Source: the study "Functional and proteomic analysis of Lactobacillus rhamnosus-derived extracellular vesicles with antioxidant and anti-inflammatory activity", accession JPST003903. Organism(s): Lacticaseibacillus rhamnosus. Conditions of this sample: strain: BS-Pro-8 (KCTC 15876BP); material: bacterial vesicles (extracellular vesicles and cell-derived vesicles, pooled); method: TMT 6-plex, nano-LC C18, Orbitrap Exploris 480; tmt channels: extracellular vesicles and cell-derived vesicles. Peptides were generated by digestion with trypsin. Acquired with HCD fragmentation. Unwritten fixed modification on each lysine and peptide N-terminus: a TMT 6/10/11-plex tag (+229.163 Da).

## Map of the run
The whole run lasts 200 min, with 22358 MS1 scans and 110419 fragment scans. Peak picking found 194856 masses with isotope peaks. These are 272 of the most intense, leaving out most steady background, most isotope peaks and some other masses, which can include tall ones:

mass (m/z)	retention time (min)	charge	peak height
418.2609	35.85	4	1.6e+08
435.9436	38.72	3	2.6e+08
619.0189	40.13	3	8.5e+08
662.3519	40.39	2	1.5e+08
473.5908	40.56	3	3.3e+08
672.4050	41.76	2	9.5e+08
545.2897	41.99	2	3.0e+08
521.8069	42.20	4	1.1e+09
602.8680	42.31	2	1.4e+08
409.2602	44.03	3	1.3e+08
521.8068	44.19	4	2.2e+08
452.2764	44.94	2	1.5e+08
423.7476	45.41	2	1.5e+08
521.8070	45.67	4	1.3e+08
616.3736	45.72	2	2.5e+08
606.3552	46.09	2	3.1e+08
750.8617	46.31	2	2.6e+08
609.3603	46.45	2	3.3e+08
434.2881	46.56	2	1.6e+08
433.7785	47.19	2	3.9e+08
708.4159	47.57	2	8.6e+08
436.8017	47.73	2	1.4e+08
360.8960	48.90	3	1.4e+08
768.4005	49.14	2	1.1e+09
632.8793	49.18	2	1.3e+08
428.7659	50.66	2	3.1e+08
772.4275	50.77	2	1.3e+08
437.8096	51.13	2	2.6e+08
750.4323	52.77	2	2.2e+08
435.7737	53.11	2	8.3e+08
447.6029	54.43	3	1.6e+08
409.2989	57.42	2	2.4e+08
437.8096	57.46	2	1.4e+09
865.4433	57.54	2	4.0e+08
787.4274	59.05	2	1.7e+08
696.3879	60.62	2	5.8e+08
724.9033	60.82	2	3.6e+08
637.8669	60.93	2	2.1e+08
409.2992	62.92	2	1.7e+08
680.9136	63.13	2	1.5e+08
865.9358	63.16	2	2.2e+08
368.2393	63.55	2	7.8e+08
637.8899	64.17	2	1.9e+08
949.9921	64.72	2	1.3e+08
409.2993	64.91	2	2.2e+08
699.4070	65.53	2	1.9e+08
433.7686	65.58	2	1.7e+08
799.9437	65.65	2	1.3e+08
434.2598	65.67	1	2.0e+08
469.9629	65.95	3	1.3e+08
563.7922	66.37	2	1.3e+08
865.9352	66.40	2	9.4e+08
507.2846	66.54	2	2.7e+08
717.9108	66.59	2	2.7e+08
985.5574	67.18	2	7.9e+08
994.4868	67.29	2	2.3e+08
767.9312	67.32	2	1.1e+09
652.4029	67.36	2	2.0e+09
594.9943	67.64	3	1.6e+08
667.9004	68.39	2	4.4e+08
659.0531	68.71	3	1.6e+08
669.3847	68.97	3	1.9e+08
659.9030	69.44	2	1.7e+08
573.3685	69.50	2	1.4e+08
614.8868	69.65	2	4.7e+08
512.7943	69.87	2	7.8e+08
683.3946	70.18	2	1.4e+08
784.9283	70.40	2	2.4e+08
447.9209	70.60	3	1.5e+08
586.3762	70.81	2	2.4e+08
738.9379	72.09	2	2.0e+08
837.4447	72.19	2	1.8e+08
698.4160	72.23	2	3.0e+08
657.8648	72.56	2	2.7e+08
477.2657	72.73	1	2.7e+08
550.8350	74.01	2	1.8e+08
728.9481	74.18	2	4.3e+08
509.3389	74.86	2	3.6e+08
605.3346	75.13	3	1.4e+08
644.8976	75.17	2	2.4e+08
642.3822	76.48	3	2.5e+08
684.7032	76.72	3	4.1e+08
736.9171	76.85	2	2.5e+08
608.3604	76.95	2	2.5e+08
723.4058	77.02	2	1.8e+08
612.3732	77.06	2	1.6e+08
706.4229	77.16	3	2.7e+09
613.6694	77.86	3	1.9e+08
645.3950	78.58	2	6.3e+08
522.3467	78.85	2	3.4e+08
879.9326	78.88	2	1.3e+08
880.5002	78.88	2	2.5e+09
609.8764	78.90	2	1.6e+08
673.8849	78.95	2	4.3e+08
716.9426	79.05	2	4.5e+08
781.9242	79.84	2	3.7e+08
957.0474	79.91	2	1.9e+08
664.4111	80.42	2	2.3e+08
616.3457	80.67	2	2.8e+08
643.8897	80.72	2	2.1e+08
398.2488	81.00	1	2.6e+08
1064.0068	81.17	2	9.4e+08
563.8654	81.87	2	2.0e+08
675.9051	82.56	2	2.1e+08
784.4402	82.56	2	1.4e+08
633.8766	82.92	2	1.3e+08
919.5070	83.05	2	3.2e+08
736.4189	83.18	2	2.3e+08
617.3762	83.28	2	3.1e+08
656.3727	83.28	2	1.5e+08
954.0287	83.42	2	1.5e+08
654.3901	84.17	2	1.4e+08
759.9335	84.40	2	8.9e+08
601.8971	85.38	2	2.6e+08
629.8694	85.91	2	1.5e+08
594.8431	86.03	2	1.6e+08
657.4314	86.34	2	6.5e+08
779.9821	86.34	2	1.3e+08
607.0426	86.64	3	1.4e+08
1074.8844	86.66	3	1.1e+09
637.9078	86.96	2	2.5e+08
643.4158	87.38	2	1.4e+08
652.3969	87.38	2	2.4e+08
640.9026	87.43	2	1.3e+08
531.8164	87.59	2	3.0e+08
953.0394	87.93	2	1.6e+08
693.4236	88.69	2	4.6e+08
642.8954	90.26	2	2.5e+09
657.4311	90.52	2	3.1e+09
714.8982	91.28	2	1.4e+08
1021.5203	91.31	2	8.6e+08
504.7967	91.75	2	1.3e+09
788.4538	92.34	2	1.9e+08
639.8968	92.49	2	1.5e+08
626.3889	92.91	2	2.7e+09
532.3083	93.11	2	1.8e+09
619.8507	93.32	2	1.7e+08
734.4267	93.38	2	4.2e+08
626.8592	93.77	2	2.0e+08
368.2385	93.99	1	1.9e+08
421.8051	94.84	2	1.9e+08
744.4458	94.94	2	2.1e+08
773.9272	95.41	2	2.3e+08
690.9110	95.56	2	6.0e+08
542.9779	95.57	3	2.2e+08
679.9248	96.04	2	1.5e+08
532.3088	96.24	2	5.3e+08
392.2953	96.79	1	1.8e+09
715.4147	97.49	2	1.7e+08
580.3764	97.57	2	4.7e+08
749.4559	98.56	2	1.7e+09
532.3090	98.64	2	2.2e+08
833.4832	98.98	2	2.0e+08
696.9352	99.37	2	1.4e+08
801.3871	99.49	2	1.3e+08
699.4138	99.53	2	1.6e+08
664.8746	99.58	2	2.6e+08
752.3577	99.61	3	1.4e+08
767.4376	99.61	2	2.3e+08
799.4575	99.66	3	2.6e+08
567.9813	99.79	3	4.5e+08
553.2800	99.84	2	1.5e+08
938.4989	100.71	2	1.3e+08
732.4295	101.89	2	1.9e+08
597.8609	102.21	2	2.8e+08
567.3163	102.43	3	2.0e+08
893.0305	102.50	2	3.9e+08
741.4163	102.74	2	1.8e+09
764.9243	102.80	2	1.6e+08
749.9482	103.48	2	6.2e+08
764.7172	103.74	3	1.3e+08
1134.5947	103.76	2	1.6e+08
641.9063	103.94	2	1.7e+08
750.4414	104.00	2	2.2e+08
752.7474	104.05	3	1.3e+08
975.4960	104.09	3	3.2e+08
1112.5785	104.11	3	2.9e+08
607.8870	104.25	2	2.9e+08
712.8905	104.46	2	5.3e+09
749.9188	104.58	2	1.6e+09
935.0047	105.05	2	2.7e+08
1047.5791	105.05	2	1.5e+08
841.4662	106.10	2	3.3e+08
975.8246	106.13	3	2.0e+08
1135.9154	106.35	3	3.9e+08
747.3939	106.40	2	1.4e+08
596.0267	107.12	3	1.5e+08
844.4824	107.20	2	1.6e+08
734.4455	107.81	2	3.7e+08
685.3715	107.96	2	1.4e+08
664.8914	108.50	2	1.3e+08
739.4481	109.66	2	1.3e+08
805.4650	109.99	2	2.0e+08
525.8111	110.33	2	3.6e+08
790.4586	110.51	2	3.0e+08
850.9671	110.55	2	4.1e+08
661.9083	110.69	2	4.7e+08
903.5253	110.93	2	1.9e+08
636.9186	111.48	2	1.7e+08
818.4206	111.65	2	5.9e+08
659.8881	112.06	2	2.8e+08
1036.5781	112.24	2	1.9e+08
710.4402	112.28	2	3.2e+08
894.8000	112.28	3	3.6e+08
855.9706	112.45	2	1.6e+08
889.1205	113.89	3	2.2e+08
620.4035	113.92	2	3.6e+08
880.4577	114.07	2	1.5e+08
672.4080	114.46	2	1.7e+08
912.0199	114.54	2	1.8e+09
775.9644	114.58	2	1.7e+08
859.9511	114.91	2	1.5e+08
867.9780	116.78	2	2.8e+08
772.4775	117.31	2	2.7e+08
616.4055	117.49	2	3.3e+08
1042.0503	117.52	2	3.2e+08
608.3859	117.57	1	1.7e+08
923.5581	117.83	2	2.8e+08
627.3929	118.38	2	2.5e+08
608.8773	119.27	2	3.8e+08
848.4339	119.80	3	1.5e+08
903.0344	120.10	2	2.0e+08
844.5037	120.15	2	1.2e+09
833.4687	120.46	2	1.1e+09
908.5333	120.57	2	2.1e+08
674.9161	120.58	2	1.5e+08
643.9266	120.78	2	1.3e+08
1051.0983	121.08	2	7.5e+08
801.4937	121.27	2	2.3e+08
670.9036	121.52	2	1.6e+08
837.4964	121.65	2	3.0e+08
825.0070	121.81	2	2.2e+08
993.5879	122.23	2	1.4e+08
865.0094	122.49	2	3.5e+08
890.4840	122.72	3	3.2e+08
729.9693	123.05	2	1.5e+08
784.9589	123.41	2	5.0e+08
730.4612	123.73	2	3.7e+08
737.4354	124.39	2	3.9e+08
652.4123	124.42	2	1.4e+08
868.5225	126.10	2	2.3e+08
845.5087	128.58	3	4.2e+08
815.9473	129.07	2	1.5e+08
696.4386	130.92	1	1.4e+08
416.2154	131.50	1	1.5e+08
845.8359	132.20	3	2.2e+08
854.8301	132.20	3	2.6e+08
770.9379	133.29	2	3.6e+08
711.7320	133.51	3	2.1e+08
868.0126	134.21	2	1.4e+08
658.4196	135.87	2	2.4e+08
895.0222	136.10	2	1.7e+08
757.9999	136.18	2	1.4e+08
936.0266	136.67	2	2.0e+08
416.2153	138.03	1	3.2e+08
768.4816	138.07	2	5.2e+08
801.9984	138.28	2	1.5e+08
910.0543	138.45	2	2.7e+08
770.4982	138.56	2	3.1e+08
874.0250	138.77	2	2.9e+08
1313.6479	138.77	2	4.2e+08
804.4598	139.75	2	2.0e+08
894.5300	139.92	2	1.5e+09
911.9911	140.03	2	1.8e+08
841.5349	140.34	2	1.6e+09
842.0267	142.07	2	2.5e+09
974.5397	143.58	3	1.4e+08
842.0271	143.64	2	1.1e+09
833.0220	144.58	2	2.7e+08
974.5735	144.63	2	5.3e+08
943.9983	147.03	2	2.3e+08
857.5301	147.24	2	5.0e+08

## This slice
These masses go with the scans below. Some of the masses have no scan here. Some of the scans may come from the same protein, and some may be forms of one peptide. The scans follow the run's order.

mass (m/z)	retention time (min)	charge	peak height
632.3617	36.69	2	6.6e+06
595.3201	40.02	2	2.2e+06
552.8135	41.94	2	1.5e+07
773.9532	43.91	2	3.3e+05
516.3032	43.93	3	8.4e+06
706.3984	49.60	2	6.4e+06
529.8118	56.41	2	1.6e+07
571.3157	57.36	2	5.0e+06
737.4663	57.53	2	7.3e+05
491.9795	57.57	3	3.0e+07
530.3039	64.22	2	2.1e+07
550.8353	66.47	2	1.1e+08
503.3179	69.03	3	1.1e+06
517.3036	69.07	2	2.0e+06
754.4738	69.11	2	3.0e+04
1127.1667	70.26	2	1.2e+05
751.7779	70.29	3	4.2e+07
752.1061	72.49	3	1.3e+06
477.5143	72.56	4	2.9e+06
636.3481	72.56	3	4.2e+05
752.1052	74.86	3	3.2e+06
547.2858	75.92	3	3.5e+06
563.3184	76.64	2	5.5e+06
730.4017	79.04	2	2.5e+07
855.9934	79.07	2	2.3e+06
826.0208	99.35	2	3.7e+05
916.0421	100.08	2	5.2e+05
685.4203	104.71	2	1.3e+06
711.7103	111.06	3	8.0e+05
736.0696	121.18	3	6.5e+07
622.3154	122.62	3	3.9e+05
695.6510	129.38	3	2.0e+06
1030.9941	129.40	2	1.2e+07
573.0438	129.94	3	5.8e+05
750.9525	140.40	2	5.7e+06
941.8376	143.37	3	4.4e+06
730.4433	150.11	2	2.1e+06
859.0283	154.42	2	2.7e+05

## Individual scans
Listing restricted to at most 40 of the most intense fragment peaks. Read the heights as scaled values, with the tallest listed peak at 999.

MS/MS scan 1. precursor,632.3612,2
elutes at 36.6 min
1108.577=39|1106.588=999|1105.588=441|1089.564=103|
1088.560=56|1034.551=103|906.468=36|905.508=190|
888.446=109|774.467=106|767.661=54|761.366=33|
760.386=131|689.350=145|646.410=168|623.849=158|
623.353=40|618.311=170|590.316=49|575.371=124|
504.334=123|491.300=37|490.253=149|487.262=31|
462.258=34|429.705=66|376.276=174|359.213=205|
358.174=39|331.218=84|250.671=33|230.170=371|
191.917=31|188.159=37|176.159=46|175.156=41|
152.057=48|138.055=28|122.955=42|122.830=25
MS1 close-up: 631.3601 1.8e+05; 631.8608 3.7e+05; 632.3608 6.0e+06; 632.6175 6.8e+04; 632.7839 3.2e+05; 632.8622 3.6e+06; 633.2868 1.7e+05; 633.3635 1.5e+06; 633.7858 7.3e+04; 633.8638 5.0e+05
Explained peaks:
cleaved tag 230.170
a1 331.218
b1 359.213
y1 376.276
a2 462.258
b2 490.253
y2 504.334
y3 575.371
a3 590.316
b3 618.311
precursor-H2O++ 623.353
precursor-NH3++ 623.849
y4 646.410
b4 689.350
b5 760.386
y5 774.467
b6 888.446
y6 905.508
Best match: EMQAAQK
Confidence: secure
Other contenders: none
Source protein: Nucleoid-associated protein BWR10_10820 (BWR10_10820, A0A2A5L882)

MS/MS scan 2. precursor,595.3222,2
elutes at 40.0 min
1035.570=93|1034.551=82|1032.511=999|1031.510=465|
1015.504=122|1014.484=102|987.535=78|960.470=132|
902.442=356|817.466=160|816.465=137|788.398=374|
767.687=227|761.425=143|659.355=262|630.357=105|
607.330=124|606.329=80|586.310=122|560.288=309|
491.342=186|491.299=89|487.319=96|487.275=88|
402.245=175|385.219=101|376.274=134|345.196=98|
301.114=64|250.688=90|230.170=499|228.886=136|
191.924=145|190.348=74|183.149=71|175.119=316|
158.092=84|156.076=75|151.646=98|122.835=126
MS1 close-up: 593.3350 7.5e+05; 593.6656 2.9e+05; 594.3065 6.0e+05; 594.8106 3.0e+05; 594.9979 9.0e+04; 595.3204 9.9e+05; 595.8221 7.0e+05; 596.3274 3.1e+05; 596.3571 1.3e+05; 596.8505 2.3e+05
Explained peaks:
y1-NH3 158.092
y1 175.119
cleaved tag 230.170
y3-NH3 385.219
y3 402.245
b4 560.288
y5 630.357
b5 659.355
b6 788.398
b7 902.442
Best match: GGSEVENLR
Confidence: secure
Other contenders: none
Source protein: Small ribosomal subunit protein uS3 (rpsC, A0A0E3CPD9)

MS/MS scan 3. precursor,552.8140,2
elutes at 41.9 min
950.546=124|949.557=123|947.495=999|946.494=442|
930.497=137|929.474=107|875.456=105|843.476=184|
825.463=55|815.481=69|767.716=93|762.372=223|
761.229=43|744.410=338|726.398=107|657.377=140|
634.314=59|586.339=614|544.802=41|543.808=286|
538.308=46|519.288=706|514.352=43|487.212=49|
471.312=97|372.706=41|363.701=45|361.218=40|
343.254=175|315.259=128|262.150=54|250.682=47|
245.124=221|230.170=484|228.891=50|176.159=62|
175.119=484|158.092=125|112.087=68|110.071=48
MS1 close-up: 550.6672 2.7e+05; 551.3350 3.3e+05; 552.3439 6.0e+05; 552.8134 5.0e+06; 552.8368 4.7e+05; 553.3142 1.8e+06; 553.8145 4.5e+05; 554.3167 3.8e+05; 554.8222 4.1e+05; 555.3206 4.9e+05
Explained peaks:
R-NH3 immonium 112.087
y1-NH3 158.092
y1 175.119
cleaved tag 230.170
y2-NH3 245.124
y2 262.150
a1 315.259
b1 343.254
y3 361.218
b2 471.312
y5 519.288
precursor-H2O++ 543.808
b3 586.339
y6 634.314
b4 657.377
b5-H2O 726.398
b5 744.410
y7 762.372
a6 815.481
b6-H2O 825.463
b6 843.476
Best match: LQDASVSR
Confidence: secure
Other contenders: none
Source protein: Small ribosomal subunit protein uS3 (rpsC, A0A0E3CPD9)

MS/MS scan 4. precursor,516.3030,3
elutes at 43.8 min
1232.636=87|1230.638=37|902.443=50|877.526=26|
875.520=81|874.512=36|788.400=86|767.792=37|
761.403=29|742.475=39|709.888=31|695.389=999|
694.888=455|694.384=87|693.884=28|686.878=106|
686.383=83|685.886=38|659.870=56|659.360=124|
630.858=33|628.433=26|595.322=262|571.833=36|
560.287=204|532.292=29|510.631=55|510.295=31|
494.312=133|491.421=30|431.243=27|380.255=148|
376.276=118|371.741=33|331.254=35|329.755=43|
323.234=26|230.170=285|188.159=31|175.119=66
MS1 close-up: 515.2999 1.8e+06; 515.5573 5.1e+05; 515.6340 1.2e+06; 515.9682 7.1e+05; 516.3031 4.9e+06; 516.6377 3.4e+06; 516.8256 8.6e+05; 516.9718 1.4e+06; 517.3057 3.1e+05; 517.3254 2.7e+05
Compared with scan 2, the neutral mass is about 357.26 Da heavier. The peaks in common include that scan's b4, b5, b6 and b7.
Explained peaks:
cleaved tag 230.170
y3++ 323.234
y4-NH3++ 371.741
y1 376.276
y4++ 380.255
b3 431.243
y6++ 494.312
precursor-H2O+++ 510.295
precursor-NH3+++ 510.631
a4 532.292
b4 560.287
y3-NH3 628.433
y9++ 630.858
b5 659.360
y4-NH3 742.475
b6 788.400
b7 902.443
Best match: GGSEVENLRK
Confidence: secure
Other contenders: none
Source protein: Small ribosomal subunit protein uS3 (rpsC, A0A0E3CPD9)

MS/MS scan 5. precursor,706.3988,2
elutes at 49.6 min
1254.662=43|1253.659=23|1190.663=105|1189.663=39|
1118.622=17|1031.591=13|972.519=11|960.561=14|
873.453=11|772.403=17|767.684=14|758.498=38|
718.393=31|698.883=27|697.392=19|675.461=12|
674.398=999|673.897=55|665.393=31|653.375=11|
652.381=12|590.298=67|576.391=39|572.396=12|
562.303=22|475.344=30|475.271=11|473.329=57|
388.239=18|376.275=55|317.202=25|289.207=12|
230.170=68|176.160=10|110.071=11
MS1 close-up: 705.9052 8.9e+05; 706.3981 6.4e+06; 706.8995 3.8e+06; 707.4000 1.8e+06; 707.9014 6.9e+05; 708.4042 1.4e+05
Explained peaks:
cleaved tag 230.170
a1 289.207
b1 317.202
y1 376.275
b2 388.239
b3 475.271
y2 475.344
a4 562.303
y3 576.391
b4 590.298
precursor-CH4SO++ 674.398
y4 675.461
precursor-H2O++ 697.392
y5-CH4SO 758.498
b6-CH4SO 772.403
b7-CH4SO 873.453
y7-CH4SO 960.561
b8-CH4SO 972.519
y8-CH4SO 1031.591
Best match: SASDM(ox)VTVK
Confidence: probable
Other contenders: none
Source protein: Nucleoid-associated protein BWR10_10820 (BWR10_10820, A0A2A5L882)

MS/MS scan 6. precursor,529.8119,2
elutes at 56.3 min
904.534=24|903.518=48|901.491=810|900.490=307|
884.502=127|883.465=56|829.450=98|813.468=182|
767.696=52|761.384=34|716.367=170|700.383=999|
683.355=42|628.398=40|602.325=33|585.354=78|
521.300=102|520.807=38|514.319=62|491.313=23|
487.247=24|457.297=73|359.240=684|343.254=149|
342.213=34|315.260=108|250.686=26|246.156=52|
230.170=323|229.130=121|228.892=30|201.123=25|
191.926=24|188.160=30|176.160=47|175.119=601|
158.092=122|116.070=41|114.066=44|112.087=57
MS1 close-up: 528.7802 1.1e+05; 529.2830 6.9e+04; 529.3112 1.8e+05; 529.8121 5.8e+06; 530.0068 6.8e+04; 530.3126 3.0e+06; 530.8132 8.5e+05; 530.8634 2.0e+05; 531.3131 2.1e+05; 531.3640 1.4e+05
Explained peaks:
R-NH3 immonium 112.087
y1-NH3 158.092
y1 175.119
y2-NH3 229.130
cleaved tag 230.170
y2 246.156
a1 315.260
y3-NH3 342.213
b1 343.254
y3 359.240
b2 457.297
b3 514.319
precursor-H2O++ 520.807
precursor-NH3++ 521.300
b4 585.354
y6 602.325
b5-NH3 683.355
b5 700.383
y7 716.367
b6 813.468
b7 884.502
Best match: LNGADIAR
Confidence: secure
Other contenders: none
Source protein: Small ribosomal subunit protein uS3 (rpsC, A0A0E3CPD9)

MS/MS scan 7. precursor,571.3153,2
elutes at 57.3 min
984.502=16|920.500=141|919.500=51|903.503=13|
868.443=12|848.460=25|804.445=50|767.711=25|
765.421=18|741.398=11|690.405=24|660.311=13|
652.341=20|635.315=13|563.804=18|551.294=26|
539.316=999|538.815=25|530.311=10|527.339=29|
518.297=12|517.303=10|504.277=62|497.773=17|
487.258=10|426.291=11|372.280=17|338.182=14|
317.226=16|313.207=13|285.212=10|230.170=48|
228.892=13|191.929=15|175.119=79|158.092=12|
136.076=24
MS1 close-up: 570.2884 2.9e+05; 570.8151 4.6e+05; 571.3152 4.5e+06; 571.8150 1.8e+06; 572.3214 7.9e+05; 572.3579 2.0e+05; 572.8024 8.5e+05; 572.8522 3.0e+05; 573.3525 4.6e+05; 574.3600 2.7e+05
Explained peaks:
Y immonium 136.076
y1-NH3 158.092
y1 175.119
cleaved tag 230.170
b2-CH4SO 426.291
b3-CH4SO 527.339
precursor-CH4SO++ 539.316
y4 551.294
y5-NH3 635.315
y5 652.341
b4-CH4SO 690.405
y6 765.421
b5-CH4SO 804.445
b5 868.443
Best match: M(ox)LTYNVR
Confidence: probable
Other contenders: none
Source protein: Ribosome hibernation promoting factor (raiA, A0A0D6UBL9)

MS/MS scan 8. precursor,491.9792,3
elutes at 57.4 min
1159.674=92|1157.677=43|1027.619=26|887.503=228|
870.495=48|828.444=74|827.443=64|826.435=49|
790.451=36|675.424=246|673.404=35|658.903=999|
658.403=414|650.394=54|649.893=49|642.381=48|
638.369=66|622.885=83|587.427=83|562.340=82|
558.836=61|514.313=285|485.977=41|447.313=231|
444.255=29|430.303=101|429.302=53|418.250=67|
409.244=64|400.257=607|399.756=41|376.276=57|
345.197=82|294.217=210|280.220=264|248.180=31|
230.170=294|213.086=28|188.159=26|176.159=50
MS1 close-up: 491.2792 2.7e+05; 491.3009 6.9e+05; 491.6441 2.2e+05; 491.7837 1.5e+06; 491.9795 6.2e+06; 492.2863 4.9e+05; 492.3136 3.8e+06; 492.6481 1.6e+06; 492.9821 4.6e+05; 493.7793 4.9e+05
Explained peaks:
int. PD 213.086
cleaved tag 230.170
b1++ 294.217
y1 376.276
b3++ 400.257
y2-H2O 429.302
y6++ 444.255
y2 447.313
precursor-H2O+++ 485.977
b5++ 514.313
y3 562.340
b1 587.427
y4-NH3 658.403
y4 675.424
y5 790.451
y6 887.503
b5 1027.619
Best match: KPDLDAK
Confidence: secure
Other contenders: none
Source protein: Small ribosomal subunit protein uS3 (rpsC, A0A0E3CPD9)

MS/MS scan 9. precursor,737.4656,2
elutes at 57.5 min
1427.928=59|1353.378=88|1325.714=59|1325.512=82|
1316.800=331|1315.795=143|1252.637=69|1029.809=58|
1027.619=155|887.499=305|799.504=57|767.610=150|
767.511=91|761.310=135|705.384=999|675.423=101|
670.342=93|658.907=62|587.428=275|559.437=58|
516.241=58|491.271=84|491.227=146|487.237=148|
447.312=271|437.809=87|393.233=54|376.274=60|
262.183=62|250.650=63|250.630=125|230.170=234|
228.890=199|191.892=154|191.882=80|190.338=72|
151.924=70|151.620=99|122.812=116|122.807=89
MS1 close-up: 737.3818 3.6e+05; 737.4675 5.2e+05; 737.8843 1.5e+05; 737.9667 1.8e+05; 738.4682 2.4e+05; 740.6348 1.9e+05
Same neutral mass as scan 8, at another charge and at about the same time. Recurring here: that scan's b1, b5, y1, y2, y4 and y6.
Explained peaks:
cleaved tag 230.170
y1 376.274
y2 447.312
a1 559.437
b1 587.428
y4 675.423
b3 799.504
y6 887.499
b5 1027.619
Best match: KPDLDAK
Confidence: probable
Other contenders: none
Source protein: Small ribosomal subunit protein uS3 (rpsC, A0A0E3CPD9)

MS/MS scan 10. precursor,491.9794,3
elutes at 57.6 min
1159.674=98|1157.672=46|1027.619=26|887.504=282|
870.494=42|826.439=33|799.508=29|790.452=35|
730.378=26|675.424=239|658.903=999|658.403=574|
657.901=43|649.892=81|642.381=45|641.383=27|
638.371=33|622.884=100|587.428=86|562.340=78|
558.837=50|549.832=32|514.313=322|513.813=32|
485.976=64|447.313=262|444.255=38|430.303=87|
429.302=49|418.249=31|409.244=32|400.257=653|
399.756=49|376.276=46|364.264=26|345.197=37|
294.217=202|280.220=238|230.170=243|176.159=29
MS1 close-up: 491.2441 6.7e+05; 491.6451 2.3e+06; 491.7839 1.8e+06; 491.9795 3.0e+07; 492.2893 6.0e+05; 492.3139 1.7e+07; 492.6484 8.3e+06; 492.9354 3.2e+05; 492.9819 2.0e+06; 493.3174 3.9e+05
Same neutral mass as scan 9, at another charge and at about the same time. Recurring here: that scan's b1, b3, b5, y1, y2, y4 and y6.
Explained peaks:
cleaved tag 230.170
b1++ 294.217
y1 376.276
b3++ 400.257
y2-H2O 429.302
y6++ 444.255
y2 447.313
precursor-H2O+++ 485.976
b5++ 514.313
b6++ 549.832
y3 562.340
b1 587.428
y4-NH3 658.403
y4 675.424
y5 790.452
b3 799.508
y6 887.504
b5 1027.619
Best match: KPDLDAK
Confidence: secure
Other contenders: none
Source protein: Small ribosomal subunit protein uS3 (rpsC, A0A0E3CPD9)

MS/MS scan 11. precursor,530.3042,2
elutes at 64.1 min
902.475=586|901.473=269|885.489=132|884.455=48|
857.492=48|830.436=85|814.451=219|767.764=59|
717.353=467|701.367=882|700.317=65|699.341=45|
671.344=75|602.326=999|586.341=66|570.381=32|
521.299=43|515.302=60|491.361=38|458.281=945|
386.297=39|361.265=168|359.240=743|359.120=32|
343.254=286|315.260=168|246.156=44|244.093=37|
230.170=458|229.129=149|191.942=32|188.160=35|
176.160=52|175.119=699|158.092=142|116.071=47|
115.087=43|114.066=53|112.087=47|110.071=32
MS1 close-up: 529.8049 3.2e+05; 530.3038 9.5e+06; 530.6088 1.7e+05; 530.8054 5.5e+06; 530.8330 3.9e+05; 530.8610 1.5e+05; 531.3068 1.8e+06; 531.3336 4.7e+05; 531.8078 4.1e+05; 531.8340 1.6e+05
Against scan 6, this peptide measures about 0.98 Da heavier. The peaks in common include that scan's b1, y1, y2, y3 and y6. Shifted by that mass: that scan's b2 to 458.281, b3 to 515.302, b4 to 586.341, b5 to 701.367, b6 to 814.451.
Explained peaks:
R-NH3 immonium 112.087
y1-NH3 158.092
y1 175.119
y2-NH3 229.129
cleaved tag 230.170
int. N(deam)GA 244.093
y2 246.156
a1 315.260
b1 343.254
int. N(deam)GAD 359.120
y3 359.240
b2 458.281
b3 515.302
precursor-H2O++ 521.299
b4 586.341
y6 602.326
y7-H2O 699.341
b5 701.367
y7 717.353
b6 814.451
a7 857.492
b7 885.489
Best match: LN(deam)GADIAR
Confidence: secure
Other contenders: none
Source protein: Small ribosomal subunit protein uS3 (rpsC, A0A0E3CPD9)

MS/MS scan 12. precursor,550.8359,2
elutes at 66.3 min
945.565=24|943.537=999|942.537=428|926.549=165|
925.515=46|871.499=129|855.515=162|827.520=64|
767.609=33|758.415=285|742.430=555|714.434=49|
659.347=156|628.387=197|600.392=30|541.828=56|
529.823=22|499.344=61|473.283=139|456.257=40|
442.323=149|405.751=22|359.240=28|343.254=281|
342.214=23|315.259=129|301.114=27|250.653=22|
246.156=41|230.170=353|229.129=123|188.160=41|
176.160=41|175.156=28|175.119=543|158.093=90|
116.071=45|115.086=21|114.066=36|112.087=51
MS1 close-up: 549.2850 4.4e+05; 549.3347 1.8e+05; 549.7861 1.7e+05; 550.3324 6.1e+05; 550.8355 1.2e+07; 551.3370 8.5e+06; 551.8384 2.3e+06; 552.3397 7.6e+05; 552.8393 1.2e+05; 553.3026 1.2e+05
Explained peaks:
R-NH3 immonium 112.087
y1-NH3 158.093
y1 175.119
y2-NH3 229.129
cleaved tag 230.170
y2 246.156
int. GEN 301.114
a1 315.259
y3-NH3 342.214
b1 343.254
y3 359.240
b2 442.323
y4-NH3 456.257
y4 473.283
b3 499.344
precursor-H2O++ 541.828
a4 600.392
b4 628.387
y6 659.347
a5 714.434
b5 742.430
y7 758.415
a6 827.520
b6 855.515
b7 926.549
Best match: LVGENIAR
Confidence: secure
Other contenders: none
Source protein: Small ribosomal subunit protein uS3 (rpsC, A0A0E3CPD9)

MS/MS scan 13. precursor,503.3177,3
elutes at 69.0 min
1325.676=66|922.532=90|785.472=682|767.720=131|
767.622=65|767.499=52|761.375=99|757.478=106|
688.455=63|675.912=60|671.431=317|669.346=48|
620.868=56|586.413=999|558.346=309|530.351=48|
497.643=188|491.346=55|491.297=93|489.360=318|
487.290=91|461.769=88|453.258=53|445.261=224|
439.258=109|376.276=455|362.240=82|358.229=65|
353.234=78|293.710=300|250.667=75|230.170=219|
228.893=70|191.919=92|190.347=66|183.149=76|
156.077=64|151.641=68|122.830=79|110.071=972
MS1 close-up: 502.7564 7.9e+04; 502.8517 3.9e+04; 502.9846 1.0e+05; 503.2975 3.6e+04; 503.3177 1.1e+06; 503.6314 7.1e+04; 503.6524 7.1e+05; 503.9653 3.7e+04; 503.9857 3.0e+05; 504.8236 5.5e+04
Explained peaks:
H immonium 110.071
cleaved tag 230.170
y3++ 293.710
y4++ 362.240
y1 376.276
b2 445.261
b6-NH3++ 453.258
b6++ 461.769
y2 489.360
precursor-NH3+++ 497.643
a3 530.351
b3 558.346
y3 586.413
b4 671.431
a5 757.478
b5 785.472
b6 922.532
Best match: SQILNHPLK
Confidence: secure
Other contenders: none
Source protein: YfhO family protein (E6L36_04760, A0A508YPG6)

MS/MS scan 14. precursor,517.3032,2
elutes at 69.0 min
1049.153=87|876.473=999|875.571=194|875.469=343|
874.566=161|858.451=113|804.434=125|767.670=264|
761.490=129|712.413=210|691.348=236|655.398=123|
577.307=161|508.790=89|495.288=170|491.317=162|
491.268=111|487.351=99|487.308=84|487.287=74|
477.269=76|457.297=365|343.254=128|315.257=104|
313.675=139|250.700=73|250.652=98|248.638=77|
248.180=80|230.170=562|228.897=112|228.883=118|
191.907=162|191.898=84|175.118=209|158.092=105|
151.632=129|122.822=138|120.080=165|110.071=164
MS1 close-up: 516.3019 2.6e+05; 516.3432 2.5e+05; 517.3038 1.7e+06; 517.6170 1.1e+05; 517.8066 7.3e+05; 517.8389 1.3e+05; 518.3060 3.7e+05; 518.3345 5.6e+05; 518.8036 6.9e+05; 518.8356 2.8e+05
Explained peaks:
F immonium 120.080
y1-NH3 158.092
y1 175.118
cleaved tag 230.170
a1 315.257
b1 343.254
b2 457.297
precursor-NH3++ 508.790
y5 577.307
b4 655.398
y6 691.348
b5 712.413
Best match: INPTGFR
Confidence: probable
Other contenders: none
Source protein: Small ribosomal subunit protein uS3 (rpsC, A0A0E3CPD9)

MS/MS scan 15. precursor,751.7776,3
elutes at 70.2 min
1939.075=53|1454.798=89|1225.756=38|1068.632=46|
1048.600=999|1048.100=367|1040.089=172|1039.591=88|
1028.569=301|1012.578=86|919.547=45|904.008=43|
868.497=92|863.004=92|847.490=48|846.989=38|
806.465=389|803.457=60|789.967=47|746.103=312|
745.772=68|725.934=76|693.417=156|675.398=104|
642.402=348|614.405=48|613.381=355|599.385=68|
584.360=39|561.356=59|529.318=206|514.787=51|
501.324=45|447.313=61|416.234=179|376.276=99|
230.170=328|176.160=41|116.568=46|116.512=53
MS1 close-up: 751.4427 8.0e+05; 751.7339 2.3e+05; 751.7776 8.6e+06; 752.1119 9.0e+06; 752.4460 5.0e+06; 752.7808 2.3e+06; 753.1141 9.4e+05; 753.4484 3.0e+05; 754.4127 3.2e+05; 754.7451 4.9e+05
Explained peaks:
cleaved tag 230.170
y1 376.276
b2 416.234
y2 447.313
a3 501.324
y7++ 514.787
b3 529.318
y3 561.356
int. PEK 584.360
b7++ 613.381
a4 614.405
b4 642.402
y4 675.398
y8++ 693.417
b9++ 725.934
precursor-H2O+++ 745.772
precursor-NH3+++ 746.103
b10++ 789.967
y5 803.457
y10++ 806.465
b11++ 846.989
b11++ iso1 847.490
y11++ 863.004
b6 868.497
b12++ 904.008
y12++ 919.547
y7 1028.569
b7 1225.756
Best match: GEILPEKPQQNNAK
Confidence: secure
Other contenders: none
Source protein: Small ribosomal subunit protein uS3 (rpsC, A0A0E3CPD9)

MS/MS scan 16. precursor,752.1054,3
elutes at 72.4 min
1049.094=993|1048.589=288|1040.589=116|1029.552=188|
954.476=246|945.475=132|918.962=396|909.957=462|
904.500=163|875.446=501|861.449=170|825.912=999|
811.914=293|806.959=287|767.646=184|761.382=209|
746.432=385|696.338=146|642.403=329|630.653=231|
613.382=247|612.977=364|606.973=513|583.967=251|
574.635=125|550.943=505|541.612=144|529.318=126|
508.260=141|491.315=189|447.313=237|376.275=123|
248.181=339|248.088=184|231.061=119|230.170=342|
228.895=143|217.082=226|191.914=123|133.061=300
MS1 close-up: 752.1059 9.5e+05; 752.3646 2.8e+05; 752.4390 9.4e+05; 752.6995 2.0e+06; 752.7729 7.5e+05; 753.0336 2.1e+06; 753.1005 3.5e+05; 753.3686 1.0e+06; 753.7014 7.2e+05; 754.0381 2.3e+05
Explained peaks:
cleaved tag 230.170
y1 376.275
y2 447.313
b3 529.318
b7++ 613.382
b4 642.403
precursor-NH3+++ 746.432
y10++ 806.959
b12++ 904.500
y7 1029.552
Best match: GEILPEKPQQNN(deam)AK
Confidence: outside chance
Other contenders: GEILPEKPQQN(deam)NAK [outside chance]; GEILPEKPQ(deam)QNNAK [outside chance]; GEILPEKPQQ(deam)NNAK [outside chance]
The doubt is over which residue is modified.
Source protein: Small ribosomal subunit protein uS3 (rpsC, A0A0E3CPD9), if the peptide is right

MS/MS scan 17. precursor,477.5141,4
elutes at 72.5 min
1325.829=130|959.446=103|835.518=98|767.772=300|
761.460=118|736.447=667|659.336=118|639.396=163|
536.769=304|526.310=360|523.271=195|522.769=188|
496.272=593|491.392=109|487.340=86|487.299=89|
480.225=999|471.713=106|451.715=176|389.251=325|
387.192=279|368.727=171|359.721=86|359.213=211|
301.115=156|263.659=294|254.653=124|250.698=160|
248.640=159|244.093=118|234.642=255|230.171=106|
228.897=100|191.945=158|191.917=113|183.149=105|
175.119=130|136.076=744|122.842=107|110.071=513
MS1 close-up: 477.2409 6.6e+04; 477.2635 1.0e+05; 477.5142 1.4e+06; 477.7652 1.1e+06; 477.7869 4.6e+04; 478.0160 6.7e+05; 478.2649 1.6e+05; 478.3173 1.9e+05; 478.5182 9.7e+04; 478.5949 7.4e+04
Explained peaks:
H immonium 110.071
Y immonium 136.076
y1 175.119
cleaved tag 230.171
int. NE 244.093
b2++ 248.640
y4-H2O++ 254.653
y4++ 263.659
int. NEG 301.115
b1 359.213
y6-H2O++ 359.721
y6++ 368.727
b4++ 387.192
y3 389.251
b5++ 451.715
b6-NH3++ 471.713
b6++ 480.225
b2 496.272
y4 526.310
b7++ 536.769
y5 639.396
b3 659.336
y6 736.447
y7 835.518
b6 959.446
Best match: EHYNEGLVPLHTLR
Confidence: secure
Other contenders: none
Source protein: Small ribosomal subunit protein uS3 (rpsC, A0A0E3CPD9)

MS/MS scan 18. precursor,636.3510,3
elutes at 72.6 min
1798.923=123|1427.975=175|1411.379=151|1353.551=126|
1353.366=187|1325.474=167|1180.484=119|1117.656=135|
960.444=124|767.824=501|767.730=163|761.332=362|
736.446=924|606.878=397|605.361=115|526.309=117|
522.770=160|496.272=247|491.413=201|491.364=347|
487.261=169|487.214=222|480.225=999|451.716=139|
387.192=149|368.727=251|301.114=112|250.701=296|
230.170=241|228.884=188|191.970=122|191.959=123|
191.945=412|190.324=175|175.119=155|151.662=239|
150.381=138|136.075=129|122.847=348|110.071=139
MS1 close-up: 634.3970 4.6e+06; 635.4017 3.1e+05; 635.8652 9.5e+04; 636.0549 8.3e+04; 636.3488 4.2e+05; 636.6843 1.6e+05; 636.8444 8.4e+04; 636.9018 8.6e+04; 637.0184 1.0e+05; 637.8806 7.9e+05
Same neutral mass as scan 17, at another charge and at about the same time. Recurring here: scan 17's b2, b4++, b5++, b6++, y1, y4, y6 and y6++.
Explained peaks:
H immonium 110.071
Y immonium 136.075
y1 175.119
cleaved tag 230.170
int. NEG 301.114
y6++ 368.727
b4++ 387.192
b5++ 451.716
b6++ 480.225
b2 496.272
y4 526.309
y6 736.446
Best match: EHYNEGLVPLHTLR
Confidence: secure
Other contenders: none
Source protein: Small ribosomal subunit protein uS3 (rpsC, A0A0E3CPD9)

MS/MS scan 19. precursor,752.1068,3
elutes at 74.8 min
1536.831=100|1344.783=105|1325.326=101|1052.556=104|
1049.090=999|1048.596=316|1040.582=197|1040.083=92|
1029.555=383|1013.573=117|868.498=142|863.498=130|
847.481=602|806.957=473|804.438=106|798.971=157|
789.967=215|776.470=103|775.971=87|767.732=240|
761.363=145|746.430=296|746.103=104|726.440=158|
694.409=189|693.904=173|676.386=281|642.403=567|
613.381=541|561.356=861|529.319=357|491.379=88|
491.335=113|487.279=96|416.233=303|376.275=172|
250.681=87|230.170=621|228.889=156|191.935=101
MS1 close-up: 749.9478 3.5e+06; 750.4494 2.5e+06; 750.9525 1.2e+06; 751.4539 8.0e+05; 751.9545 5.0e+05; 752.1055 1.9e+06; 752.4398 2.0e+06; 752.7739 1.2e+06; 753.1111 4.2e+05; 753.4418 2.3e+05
Against scan 15, the neutral mass is about 0.99 Da heavier. Shared peaks include scan 15's b2, b3, b4, b6, b7++, b10++, y1 and y3. Shifted by that mass, divided by the ion's charge: scan 15's b11++ to 847.481, y4 to 676.386, y5 to 804.438, y7 to 1029.555, y8++ to 693.904.
Explained peaks:
cleaved tag 230.170
y1 376.275
b2 416.233
b3 529.319
y3 561.356
b7++ 613.381
b4 642.403
y4 676.386
y8++ 693.904
y8++ iso1 694.409
precursor-H2O+++ 746.103
precursor-NH3+++ 746.430
b10++ 789.967
y5 804.438
y10++ 806.957
b11++ 847.481
y11++ 863.498
b6 868.498
y7 1029.555
Best match: GEILPEKPQQN(deam)NAK
Confidence: secure
Other contenders: none
Source protein: Small ribosomal subunit protein uS3 (rpsC, A0A0E3CPD9)

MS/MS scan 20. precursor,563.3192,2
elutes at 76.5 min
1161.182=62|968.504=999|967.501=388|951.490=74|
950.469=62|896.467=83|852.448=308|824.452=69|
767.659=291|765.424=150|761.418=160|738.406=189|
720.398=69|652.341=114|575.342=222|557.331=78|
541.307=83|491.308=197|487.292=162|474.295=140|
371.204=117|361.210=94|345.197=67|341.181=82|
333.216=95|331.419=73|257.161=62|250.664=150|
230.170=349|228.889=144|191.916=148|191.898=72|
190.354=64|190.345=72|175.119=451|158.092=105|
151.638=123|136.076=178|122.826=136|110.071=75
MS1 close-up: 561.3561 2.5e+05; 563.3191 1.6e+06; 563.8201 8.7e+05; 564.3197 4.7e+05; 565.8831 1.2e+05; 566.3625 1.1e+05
Relative to scan 7, the neutral mass is about 15.99 Da lighter. Recurring here: scan 7's y1, y5 and y6. Moved by the same mass: scan 7's b5 to 852.448.
Explained peaks:
Y immonium 136.076
y1-NH3 158.092
y1 175.119
cleaved tag 230.170
y2-NH3 257.161
a1 333.216
b1 361.210
y3-NH3 371.204
b2 474.295
b3-H2O 557.331
b3 575.342
y5 652.341
b4-H2O 720.398
b4 738.406
y6 765.424
a5 824.452
b5 852.448
Best match: MLTYNVR
Confidence: secure
Other contenders: none
Source protein: Ribosome hibernation promoting factor (raiA, A0A0D6UBL9)

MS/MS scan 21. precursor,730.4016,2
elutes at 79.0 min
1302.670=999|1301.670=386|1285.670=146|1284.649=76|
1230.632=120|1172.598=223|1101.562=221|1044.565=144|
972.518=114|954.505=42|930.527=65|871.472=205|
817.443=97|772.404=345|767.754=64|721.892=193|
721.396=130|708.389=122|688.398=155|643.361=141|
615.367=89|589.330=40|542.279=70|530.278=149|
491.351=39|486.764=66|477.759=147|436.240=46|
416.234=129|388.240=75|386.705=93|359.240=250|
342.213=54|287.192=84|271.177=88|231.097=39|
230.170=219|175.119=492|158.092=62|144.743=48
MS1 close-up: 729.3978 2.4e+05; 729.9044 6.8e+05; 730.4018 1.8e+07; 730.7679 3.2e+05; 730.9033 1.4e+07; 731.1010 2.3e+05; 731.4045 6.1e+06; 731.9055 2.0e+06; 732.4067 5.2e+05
Explained peaks:
y1-NH3 158.092
y1 175.119
cleaved tag 230.170
int. TE 231.097
y2-NH3 271.177
b1 287.192
y3-NH3 342.213
y3 359.240
a2 388.240
b2 416.234
b3 530.278
y5 589.330
a4 615.367
b4 643.361
y6 688.398
precursor-H2O++ 721.396
precursor-NH3++ 721.892
b5 772.404
y7 817.443
b6 871.472
y8 930.527
b7-H2O 954.505
b7 972.518
y9 1044.565
b8 1101.562
b9 1172.598
Best match: GENIEVTEAIR
Confidence: secure
Other contenders: none
Source protein: Ribosome hibernation promoting factor (raiA, A0A0D6UBL9)

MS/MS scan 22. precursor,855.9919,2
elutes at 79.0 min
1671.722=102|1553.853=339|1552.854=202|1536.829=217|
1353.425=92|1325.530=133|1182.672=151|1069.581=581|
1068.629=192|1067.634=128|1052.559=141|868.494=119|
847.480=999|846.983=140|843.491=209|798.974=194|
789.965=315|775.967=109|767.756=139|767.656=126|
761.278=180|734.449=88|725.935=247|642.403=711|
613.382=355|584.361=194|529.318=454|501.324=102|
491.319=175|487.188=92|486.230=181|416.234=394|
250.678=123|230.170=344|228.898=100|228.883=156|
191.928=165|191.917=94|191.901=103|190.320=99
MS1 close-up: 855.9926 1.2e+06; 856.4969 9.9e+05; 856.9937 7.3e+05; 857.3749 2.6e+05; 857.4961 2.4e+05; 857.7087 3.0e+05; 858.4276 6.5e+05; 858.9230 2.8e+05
Compared with scan 15, the neutral mass is about 542.34 Da lighter. Shared peaks include scan 15's b2, b3, b4, b6, b7++, b9++ and b10++. Shifted by that mass: scan 15's y7 to 486.230 (y4 here).
Explained peaks:
cleaved tag 230.170
b2 416.234
y4 486.230
a3 501.324
b3 529.318
int. PEK 584.361
b7++ 613.382
b4 642.403
b9++ 725.935
b10++ 789.965
y5 843.491
precursor-H2O++ 846.983
precursor-NH3++ 847.480
b6 868.494
y7-NH3 1052.559
y7 1069.581
y8 1182.672
Best match: GEILPEKPQQN
Confidence: secure
Other contenders: none
Source protein: Small ribosomal subunit protein uS3 (rpsC, A0A0E3CPD9)

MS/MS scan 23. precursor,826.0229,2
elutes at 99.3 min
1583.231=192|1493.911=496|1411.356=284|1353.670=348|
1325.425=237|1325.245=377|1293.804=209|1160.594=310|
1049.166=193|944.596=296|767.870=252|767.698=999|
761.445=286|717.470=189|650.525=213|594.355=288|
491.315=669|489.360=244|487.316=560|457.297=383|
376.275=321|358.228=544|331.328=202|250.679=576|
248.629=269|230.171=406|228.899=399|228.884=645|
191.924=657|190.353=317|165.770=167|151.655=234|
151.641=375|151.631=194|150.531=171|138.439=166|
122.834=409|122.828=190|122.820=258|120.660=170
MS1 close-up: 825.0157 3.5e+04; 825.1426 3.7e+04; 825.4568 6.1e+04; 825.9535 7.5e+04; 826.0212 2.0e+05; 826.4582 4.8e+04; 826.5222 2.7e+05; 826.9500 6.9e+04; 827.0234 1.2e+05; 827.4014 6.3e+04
Explained peaks:
cleaved tag 230.171
b1 358.228
y1 376.275
b2 457.297
y2 489.360
b3 594.355
y4 717.470
y6 944.596
y9 1293.804
Best match: QVHINIVEIK
Confidence: secure
Other contenders: none
Source protein: Small ribosomal subunit protein uS3 (rpsC, A0A0E3CPD9)

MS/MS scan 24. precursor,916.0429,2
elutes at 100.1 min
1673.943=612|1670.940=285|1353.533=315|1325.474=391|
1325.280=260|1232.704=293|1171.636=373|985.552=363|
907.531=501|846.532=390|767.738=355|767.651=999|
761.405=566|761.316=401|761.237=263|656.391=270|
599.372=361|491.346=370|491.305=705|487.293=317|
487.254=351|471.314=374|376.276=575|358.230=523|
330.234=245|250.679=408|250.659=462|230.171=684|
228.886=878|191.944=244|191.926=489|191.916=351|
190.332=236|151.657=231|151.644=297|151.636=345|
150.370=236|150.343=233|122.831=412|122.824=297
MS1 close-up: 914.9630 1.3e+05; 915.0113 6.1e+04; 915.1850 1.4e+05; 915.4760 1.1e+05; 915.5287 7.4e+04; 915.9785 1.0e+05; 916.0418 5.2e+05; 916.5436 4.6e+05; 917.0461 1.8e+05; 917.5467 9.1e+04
Explained peaks:
cleaved tag 230.171
a1 330.234
b1 358.230
y1 376.276
b2 471.314
b3 599.372
b4 656.391
y6 846.532
precursor-NH3++ 907.531
b7 985.552
y10 1232.704
Best match: QLQGITDANLTAK
Confidence: secure
Other contenders: none
Source protein: Histidine phosphatase family protein (E6L36_08925, A0A508Z8R8)

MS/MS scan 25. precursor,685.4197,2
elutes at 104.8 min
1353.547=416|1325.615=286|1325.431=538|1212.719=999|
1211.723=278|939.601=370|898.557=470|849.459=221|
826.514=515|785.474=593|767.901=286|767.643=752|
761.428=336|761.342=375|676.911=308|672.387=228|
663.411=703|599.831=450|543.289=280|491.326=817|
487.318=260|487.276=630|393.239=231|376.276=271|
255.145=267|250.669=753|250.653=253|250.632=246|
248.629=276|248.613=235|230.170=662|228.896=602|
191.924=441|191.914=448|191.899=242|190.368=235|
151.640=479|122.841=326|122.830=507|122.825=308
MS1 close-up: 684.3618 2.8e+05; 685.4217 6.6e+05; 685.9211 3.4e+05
Explained peaks:
cleaved tag 230.170
y2-NH3 255.145
b5 672.387
precursor-NH3++ 676.911
b6 785.474
y8 826.514
b7 898.557
y9 939.601
Best match: SNIGALIVTPR
Confidence: probable
Other contenders: none
Source protein: YfhO family protein (E6L36_04760, A0A508YPG6)

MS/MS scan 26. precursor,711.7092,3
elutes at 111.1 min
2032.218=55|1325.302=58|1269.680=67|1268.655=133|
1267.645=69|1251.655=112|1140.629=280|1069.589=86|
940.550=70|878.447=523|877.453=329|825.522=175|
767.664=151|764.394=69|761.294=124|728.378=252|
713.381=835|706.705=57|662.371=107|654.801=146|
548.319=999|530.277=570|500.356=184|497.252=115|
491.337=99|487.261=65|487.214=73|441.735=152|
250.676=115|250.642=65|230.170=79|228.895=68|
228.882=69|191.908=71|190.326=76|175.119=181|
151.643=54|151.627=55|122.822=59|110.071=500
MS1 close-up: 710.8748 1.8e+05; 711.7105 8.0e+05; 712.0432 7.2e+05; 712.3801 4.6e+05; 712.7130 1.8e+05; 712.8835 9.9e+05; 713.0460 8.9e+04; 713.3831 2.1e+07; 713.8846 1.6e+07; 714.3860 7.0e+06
Explained peaks:
H immonium 110.071
y1 175.119
cleaved tag 230.170
b7++ 497.252
y4 500.356
b3 530.277
b10++ 654.801
b5 728.378
y7 825.522
y8 940.550
y9 1069.589
y10 1140.629
y11-NH3 1251.655
Best match: NADPTHQAEDLPDLLVR
Confidence: secure
Other contenders: none
Source protein: Histidine phosphatase family protein (E6L36_08925, A0A508Z8R8)

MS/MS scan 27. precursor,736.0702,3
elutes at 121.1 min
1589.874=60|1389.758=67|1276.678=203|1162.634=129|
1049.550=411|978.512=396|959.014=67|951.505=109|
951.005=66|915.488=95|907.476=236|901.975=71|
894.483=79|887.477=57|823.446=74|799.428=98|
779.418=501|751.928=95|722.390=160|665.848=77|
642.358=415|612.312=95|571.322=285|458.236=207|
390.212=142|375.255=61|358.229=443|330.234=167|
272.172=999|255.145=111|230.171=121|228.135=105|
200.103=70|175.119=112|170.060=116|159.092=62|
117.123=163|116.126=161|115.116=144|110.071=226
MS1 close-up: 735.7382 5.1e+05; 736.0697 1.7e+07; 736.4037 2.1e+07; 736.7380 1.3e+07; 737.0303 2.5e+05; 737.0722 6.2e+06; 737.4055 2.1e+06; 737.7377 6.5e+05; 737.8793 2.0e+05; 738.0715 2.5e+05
Against scan 21, this peptide measures about 746.40 Da heavier. Recurring here: that scan's y1. Shifted by that mass: that scan's b2 to 1162.634 (b8 here), b3 to 1276.678 (b9 here), b4 to 1389.758 (b10 here).
Explained peaks:
y1 175.119
cleaved tag 230.171
y5-H2O 571.322
y7-H2O 799.428
b14-H2O++ 915.488
b15-H2O++ 951.005
b15-NH3++ 951.505
b8 1162.634
b9 1276.678
b10 1389.758
Best match: LTYNVRGENIEVTEAIR
Confidence: probable
Other contenders: none
Source protein: Ribosome hibernation promoting factor (raiA, A0A0D6UBL9)

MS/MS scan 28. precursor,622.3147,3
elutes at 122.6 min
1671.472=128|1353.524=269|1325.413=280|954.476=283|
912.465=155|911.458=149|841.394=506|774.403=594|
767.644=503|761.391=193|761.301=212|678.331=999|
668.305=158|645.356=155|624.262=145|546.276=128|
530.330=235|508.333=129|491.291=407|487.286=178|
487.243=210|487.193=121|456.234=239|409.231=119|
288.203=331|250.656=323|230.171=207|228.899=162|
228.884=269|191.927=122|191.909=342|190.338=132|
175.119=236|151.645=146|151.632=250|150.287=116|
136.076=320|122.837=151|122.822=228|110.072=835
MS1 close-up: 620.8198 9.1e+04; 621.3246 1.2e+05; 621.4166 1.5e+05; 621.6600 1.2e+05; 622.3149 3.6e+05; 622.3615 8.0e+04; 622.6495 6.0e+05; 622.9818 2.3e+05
Explained peaks:
H immonium 110.072
Y immonium 136.076
y1 175.119
cleaved tag 230.171
y2 288.203
y7++ 456.234
y4 530.330
b7++ 546.276
y5 645.356
b9++ 668.305
b4 678.331
y6 774.403
b5 841.394
y7 911.458
y7 iso1 912.465
b6 954.476
Best match: DFADYLHEDIEIR
Confidence: secure
Other contenders: none
Source protein: Small ribosomal subunit protein uS3 (rpsC, A0A0E3CPD9)

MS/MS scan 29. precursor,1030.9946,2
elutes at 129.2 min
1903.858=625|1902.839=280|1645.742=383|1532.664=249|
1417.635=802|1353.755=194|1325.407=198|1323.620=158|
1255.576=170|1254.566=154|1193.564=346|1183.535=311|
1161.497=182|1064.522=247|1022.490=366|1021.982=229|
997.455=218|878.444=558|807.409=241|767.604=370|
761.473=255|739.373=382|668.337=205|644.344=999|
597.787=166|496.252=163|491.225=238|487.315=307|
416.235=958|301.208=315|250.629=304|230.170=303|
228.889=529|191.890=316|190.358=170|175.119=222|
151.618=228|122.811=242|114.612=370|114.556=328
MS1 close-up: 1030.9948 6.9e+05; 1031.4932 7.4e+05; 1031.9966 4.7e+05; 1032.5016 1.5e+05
Explained peaks:
y1 175.119
cleaved tag 230.170
b1 301.208
b2 416.235
y4 496.252
b4 644.344
y6 668.337
y7 739.373
b5 807.409
b6 878.444
y9 997.455
precursor-H2O++ 1021.982
precursor-H2O++ iso1 1022.490
b7 1064.522
y10 1183.535
b8 1193.564
y11 1254.566
y11 iso1 1255.576
y12 1417.635
y13 1532.664
y14 1645.742
Best match: ADIDYAWEEAATTYGR
Confidence: secure
Other contenders: none
Source protein: Small ribosomal subunit protein uS3 (rpsC, A0A0E3CPD9)

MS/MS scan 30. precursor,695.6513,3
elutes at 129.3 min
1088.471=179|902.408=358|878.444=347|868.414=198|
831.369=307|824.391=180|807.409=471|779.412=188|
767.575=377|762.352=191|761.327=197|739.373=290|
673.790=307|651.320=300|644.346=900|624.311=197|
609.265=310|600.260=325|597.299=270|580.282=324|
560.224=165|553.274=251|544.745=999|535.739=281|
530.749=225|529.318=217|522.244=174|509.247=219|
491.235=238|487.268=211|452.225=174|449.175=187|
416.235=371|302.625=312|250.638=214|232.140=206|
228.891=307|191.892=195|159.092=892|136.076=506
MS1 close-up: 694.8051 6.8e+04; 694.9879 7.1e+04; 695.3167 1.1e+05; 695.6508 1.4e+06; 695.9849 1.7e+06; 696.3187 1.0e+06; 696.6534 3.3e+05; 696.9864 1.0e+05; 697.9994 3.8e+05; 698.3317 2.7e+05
Relative to scan 29, the neutral mass is about 23.96 Da heavier. The peaks in common include that scan's b2 and y7. Moved by the same mass: scan 29's b5 to 831.369, b6 to 902.408, b7 to 1088.471.
Explained peaks:
Y immonium 136.076
W immonium 159.092
y2 232.140
b2 416.235
b3 529.318
y5 597.299
y7 739.373
b5 831.369
y8 868.414
b6 902.408
b7 1088.471
Best match: ADIDYAWEEAATTYGR and an aluminium ion in place of three protons (+23.958 Da), position not fixed by the fragments
Confidence: probable
Other contenders: none
Source protein: Small ribosomal subunit protein uS3 (rpsC, A0A0E3CPD9)

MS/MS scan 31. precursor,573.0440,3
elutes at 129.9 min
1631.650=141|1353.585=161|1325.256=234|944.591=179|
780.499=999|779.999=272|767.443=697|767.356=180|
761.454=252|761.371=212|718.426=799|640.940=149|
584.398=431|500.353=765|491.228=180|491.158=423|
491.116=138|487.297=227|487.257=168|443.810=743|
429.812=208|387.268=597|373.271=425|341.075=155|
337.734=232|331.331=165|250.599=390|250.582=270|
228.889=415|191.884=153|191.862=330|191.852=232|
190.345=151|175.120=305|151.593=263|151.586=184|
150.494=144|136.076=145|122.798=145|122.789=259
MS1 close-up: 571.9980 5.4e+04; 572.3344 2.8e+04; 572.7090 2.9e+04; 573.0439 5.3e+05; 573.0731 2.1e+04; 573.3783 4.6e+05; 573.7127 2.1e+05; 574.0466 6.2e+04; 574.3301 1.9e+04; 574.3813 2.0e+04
Explained peaks:
Y immonium 136.076
y1 175.120
b2++ 337.734
b3++ 387.268
b4++ 443.810
b5++ 500.353
b7++ 584.398
b8++ 640.940
y6 718.426
y8 944.591
Best match: KSVLIPAIVYR
Confidence: secure
Other contenders: none
Source protein: YfhO family protein (E6L36_04760, A0A508YPG6)

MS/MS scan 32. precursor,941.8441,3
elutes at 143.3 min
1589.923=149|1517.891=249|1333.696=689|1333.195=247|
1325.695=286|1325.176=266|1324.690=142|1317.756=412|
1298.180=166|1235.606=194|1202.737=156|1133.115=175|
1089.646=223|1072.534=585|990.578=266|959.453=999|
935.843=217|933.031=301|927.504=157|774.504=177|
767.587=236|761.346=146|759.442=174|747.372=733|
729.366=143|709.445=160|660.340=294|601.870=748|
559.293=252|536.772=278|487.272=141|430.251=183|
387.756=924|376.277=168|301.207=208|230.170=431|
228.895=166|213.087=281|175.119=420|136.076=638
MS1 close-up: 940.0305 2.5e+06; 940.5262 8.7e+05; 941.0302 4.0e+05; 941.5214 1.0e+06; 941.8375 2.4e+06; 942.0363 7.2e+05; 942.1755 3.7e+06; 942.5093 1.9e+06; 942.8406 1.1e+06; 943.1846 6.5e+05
Explained peaks:
Y immonium 136.076
y1 175.119
int. PD 213.087
cleaved tag 230.170
b1 301.207
y4++ 387.756
b2 430.251
b3 559.293
y8++ 601.870
b4 660.340
b5-H2O 729.366
b5 747.372
y11++ 759.442
y4 774.504
y14++ 933.031
precursor-H2O+++ 935.843
b7 959.453
y6 990.578
b8 1072.534
y7 1089.646
y18++ 1133.115
y8 1202.737
b9 1235.606
y9 1317.756
Best match: AEETSPDLYASIDLVTDKLER
Confidence: secure
Other contenders: none
Source protein: Ribosome hibernation promoting factor (raiA, A0A0D6UBL9)

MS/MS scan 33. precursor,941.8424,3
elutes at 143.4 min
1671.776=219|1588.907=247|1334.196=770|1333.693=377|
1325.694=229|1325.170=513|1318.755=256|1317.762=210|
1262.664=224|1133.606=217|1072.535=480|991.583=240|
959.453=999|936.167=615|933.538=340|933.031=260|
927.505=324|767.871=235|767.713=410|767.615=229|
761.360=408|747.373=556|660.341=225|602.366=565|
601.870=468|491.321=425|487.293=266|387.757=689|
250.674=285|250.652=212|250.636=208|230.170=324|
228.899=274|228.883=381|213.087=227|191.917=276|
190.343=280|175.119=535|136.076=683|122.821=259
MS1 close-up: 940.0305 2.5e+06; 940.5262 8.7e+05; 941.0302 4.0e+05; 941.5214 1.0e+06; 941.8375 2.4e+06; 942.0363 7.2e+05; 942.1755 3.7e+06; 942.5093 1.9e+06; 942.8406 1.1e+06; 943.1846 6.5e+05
The same precursor as scan 32 and at about the same time. Recurring here: that scan's b5, b7, b8, y1, y4++, y8++, y9 and y14++.
Explained peaks:
Y immonium 136.076
y1 175.119
cleaved tag 230.170
y4++ 387.757
y8++ 601.870
y8++ iso1 602.366
b4 660.341
b5 747.373
y14++ 933.031
y14++ iso1 933.538
precursor-NH3+++ 936.167
b7 959.453
b8 1072.535
y9 1317.762
y9 iso1 1318.755
y12 1588.907
Best match: AEETSPDLYASIDLVTDKLER
Confidence: probable
Other contenders: none
Source protein: Ribosome hibernation promoting factor (raiA, A0A0D6UBL9)

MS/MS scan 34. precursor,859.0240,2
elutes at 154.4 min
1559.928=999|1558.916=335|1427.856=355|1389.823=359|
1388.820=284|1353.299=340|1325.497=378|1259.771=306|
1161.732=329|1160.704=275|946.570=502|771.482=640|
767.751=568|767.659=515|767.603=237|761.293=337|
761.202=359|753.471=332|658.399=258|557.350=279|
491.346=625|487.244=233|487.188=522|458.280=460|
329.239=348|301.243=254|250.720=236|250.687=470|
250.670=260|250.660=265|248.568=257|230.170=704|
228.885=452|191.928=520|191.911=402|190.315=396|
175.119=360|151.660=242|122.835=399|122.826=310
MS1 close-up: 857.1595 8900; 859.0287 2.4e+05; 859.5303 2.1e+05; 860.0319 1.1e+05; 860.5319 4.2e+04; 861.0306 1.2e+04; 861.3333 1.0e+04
Explained peaks:
y1 175.119
cleaved tag 230.170
a1 301.243
b1 329.239
b2 458.280
b3 557.350
b4 658.399
b5-H2O 753.471
b5 771.482
y8 946.570
y10 1160.704
y11 1259.771
y12 1388.820
y12 iso1 1389.823
Best match: VEVTIPLSFLTLR
Confidence: secure
Other contenders: none
Source protein: Ribosome hibernation promoting factor (raiA, A0A0D6UBL9)

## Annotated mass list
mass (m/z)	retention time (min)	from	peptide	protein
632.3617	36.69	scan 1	EMQAAQK	Nucleoid-associated protein BWR10_10820 (A0A2A5L882)
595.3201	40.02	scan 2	GGSEVENLR	rpsC
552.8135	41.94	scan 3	LQDASVSR	rpsC
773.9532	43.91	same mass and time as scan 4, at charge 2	GGSEVENLRK	rpsC
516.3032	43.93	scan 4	GGSEVENLRK	rpsC
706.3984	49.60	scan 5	SASDM(ox)VTVK	Nucleoid-associated protein BWR10_10820 (A0A2A5L882)
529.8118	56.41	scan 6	LNGADIAR	rpsC
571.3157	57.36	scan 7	M(ox)LTYNVR	raiA
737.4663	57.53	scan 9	KPDLDAK	rpsC
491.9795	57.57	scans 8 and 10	KPDLDAK	rpsC
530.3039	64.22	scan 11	LN(deam)GADIAR	rpsC
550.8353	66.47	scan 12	LVGENIAR	rpsC
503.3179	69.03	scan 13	SQILNHPLK	YfhO family protein (A0A508YPG6)
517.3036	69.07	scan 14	INPTGFR	rpsC
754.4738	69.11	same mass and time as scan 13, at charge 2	SQILNHPLK	YfhO family protein (A0A508YPG6)
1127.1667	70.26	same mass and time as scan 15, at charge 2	GEILPEKPQQNNAK	rpsC
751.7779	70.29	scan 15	GEILPEKPQQNNAK	rpsC
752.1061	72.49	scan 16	GEILPEKPQQNN(deam)AK (only a guess)	rpsC, if the peptide is right
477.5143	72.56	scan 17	EHYNEGLVPLHTLR	rpsC
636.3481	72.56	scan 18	EHYNEGLVPLHTLR	rpsC
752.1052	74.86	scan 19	GEILPEKPQQN(deam)NAK	rpsC
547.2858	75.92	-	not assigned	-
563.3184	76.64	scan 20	MLTYNVR	raiA
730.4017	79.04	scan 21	GENIEVTEAIR	raiA
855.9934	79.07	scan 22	GEILPEKPQQN	rpsC
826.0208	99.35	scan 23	QVHINIVEIK	rpsC
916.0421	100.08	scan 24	QLQGITDANLTAK	Histidine phosphatase family protein (A0A508Z8R8)
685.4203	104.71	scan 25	SNIGALIVTPR	YfhO family protein (A0A508YPG6)
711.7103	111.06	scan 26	NADPTHQAEDLPDLLVR	Histidine phosphatase family protein (A0A508Z8R8)
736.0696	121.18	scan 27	LTYNVRGENIEVTEAIR	raiA
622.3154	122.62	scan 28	DFADYLHEDIEIR	rpsC
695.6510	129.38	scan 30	ADIDYAWEEAATTYGR and an aluminium ion in place of three protons (+23.958 Da), position not fixed by the fragments	rpsC
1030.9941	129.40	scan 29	ADIDYAWEEAATTYGR	rpsC
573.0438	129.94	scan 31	KSVLIPAIVYR	YfhO family protein (A0A508YPG6)
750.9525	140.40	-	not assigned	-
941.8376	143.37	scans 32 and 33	AEETSPDLYASIDLVTDKLER	raiA
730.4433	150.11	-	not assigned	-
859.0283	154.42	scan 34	VEVTIPLSFLTLR	raiA

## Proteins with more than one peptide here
- Scans 1 and 5: 2 peptides of Nucleoid-associated protein BWR10_10820 (BWR10_10820, A0A2A5L882). These scans cover residues 20-26 and 37-45 of its 102 residues.
- Scans 2, 3, 4, 6, 8, 9, 10, 11, 12, 14, 15, 17, 18, 19, 22, 23, 28, 29 and 30: 13 peptides of Small ribosomal subunit protein uS3 (rpsC, A0A0E3CPD9). These scans cover residues 5-11, 27-39, 46-53, 79-88, 97-121, 156-163, 165-194 and 204-217 of its 220 residues. Scan 16 may belong here too.
- Scans 7, 20, 21, 27, 32, 33 and 34: 5 peptides of Ribosome hibernation promoting factor (raiA, A0A0D6UBL9). These scans cover residues 1-18 and 54-87 of its 185 residues.
- Scans 13, 25 and 31: 3 peptides of YfhO family protein (E6L36_04760, A0A508YPG6). These scans cover residues 462-470, 491-501 and 520-530 of its 593 residues.
- Scans 24 and 26: 2 peptides of Histidine phosphatase family protein (E6L36_08925, A0A508Z8R8). These scans cover residues 20-32 and 131-147 of its 252 residues.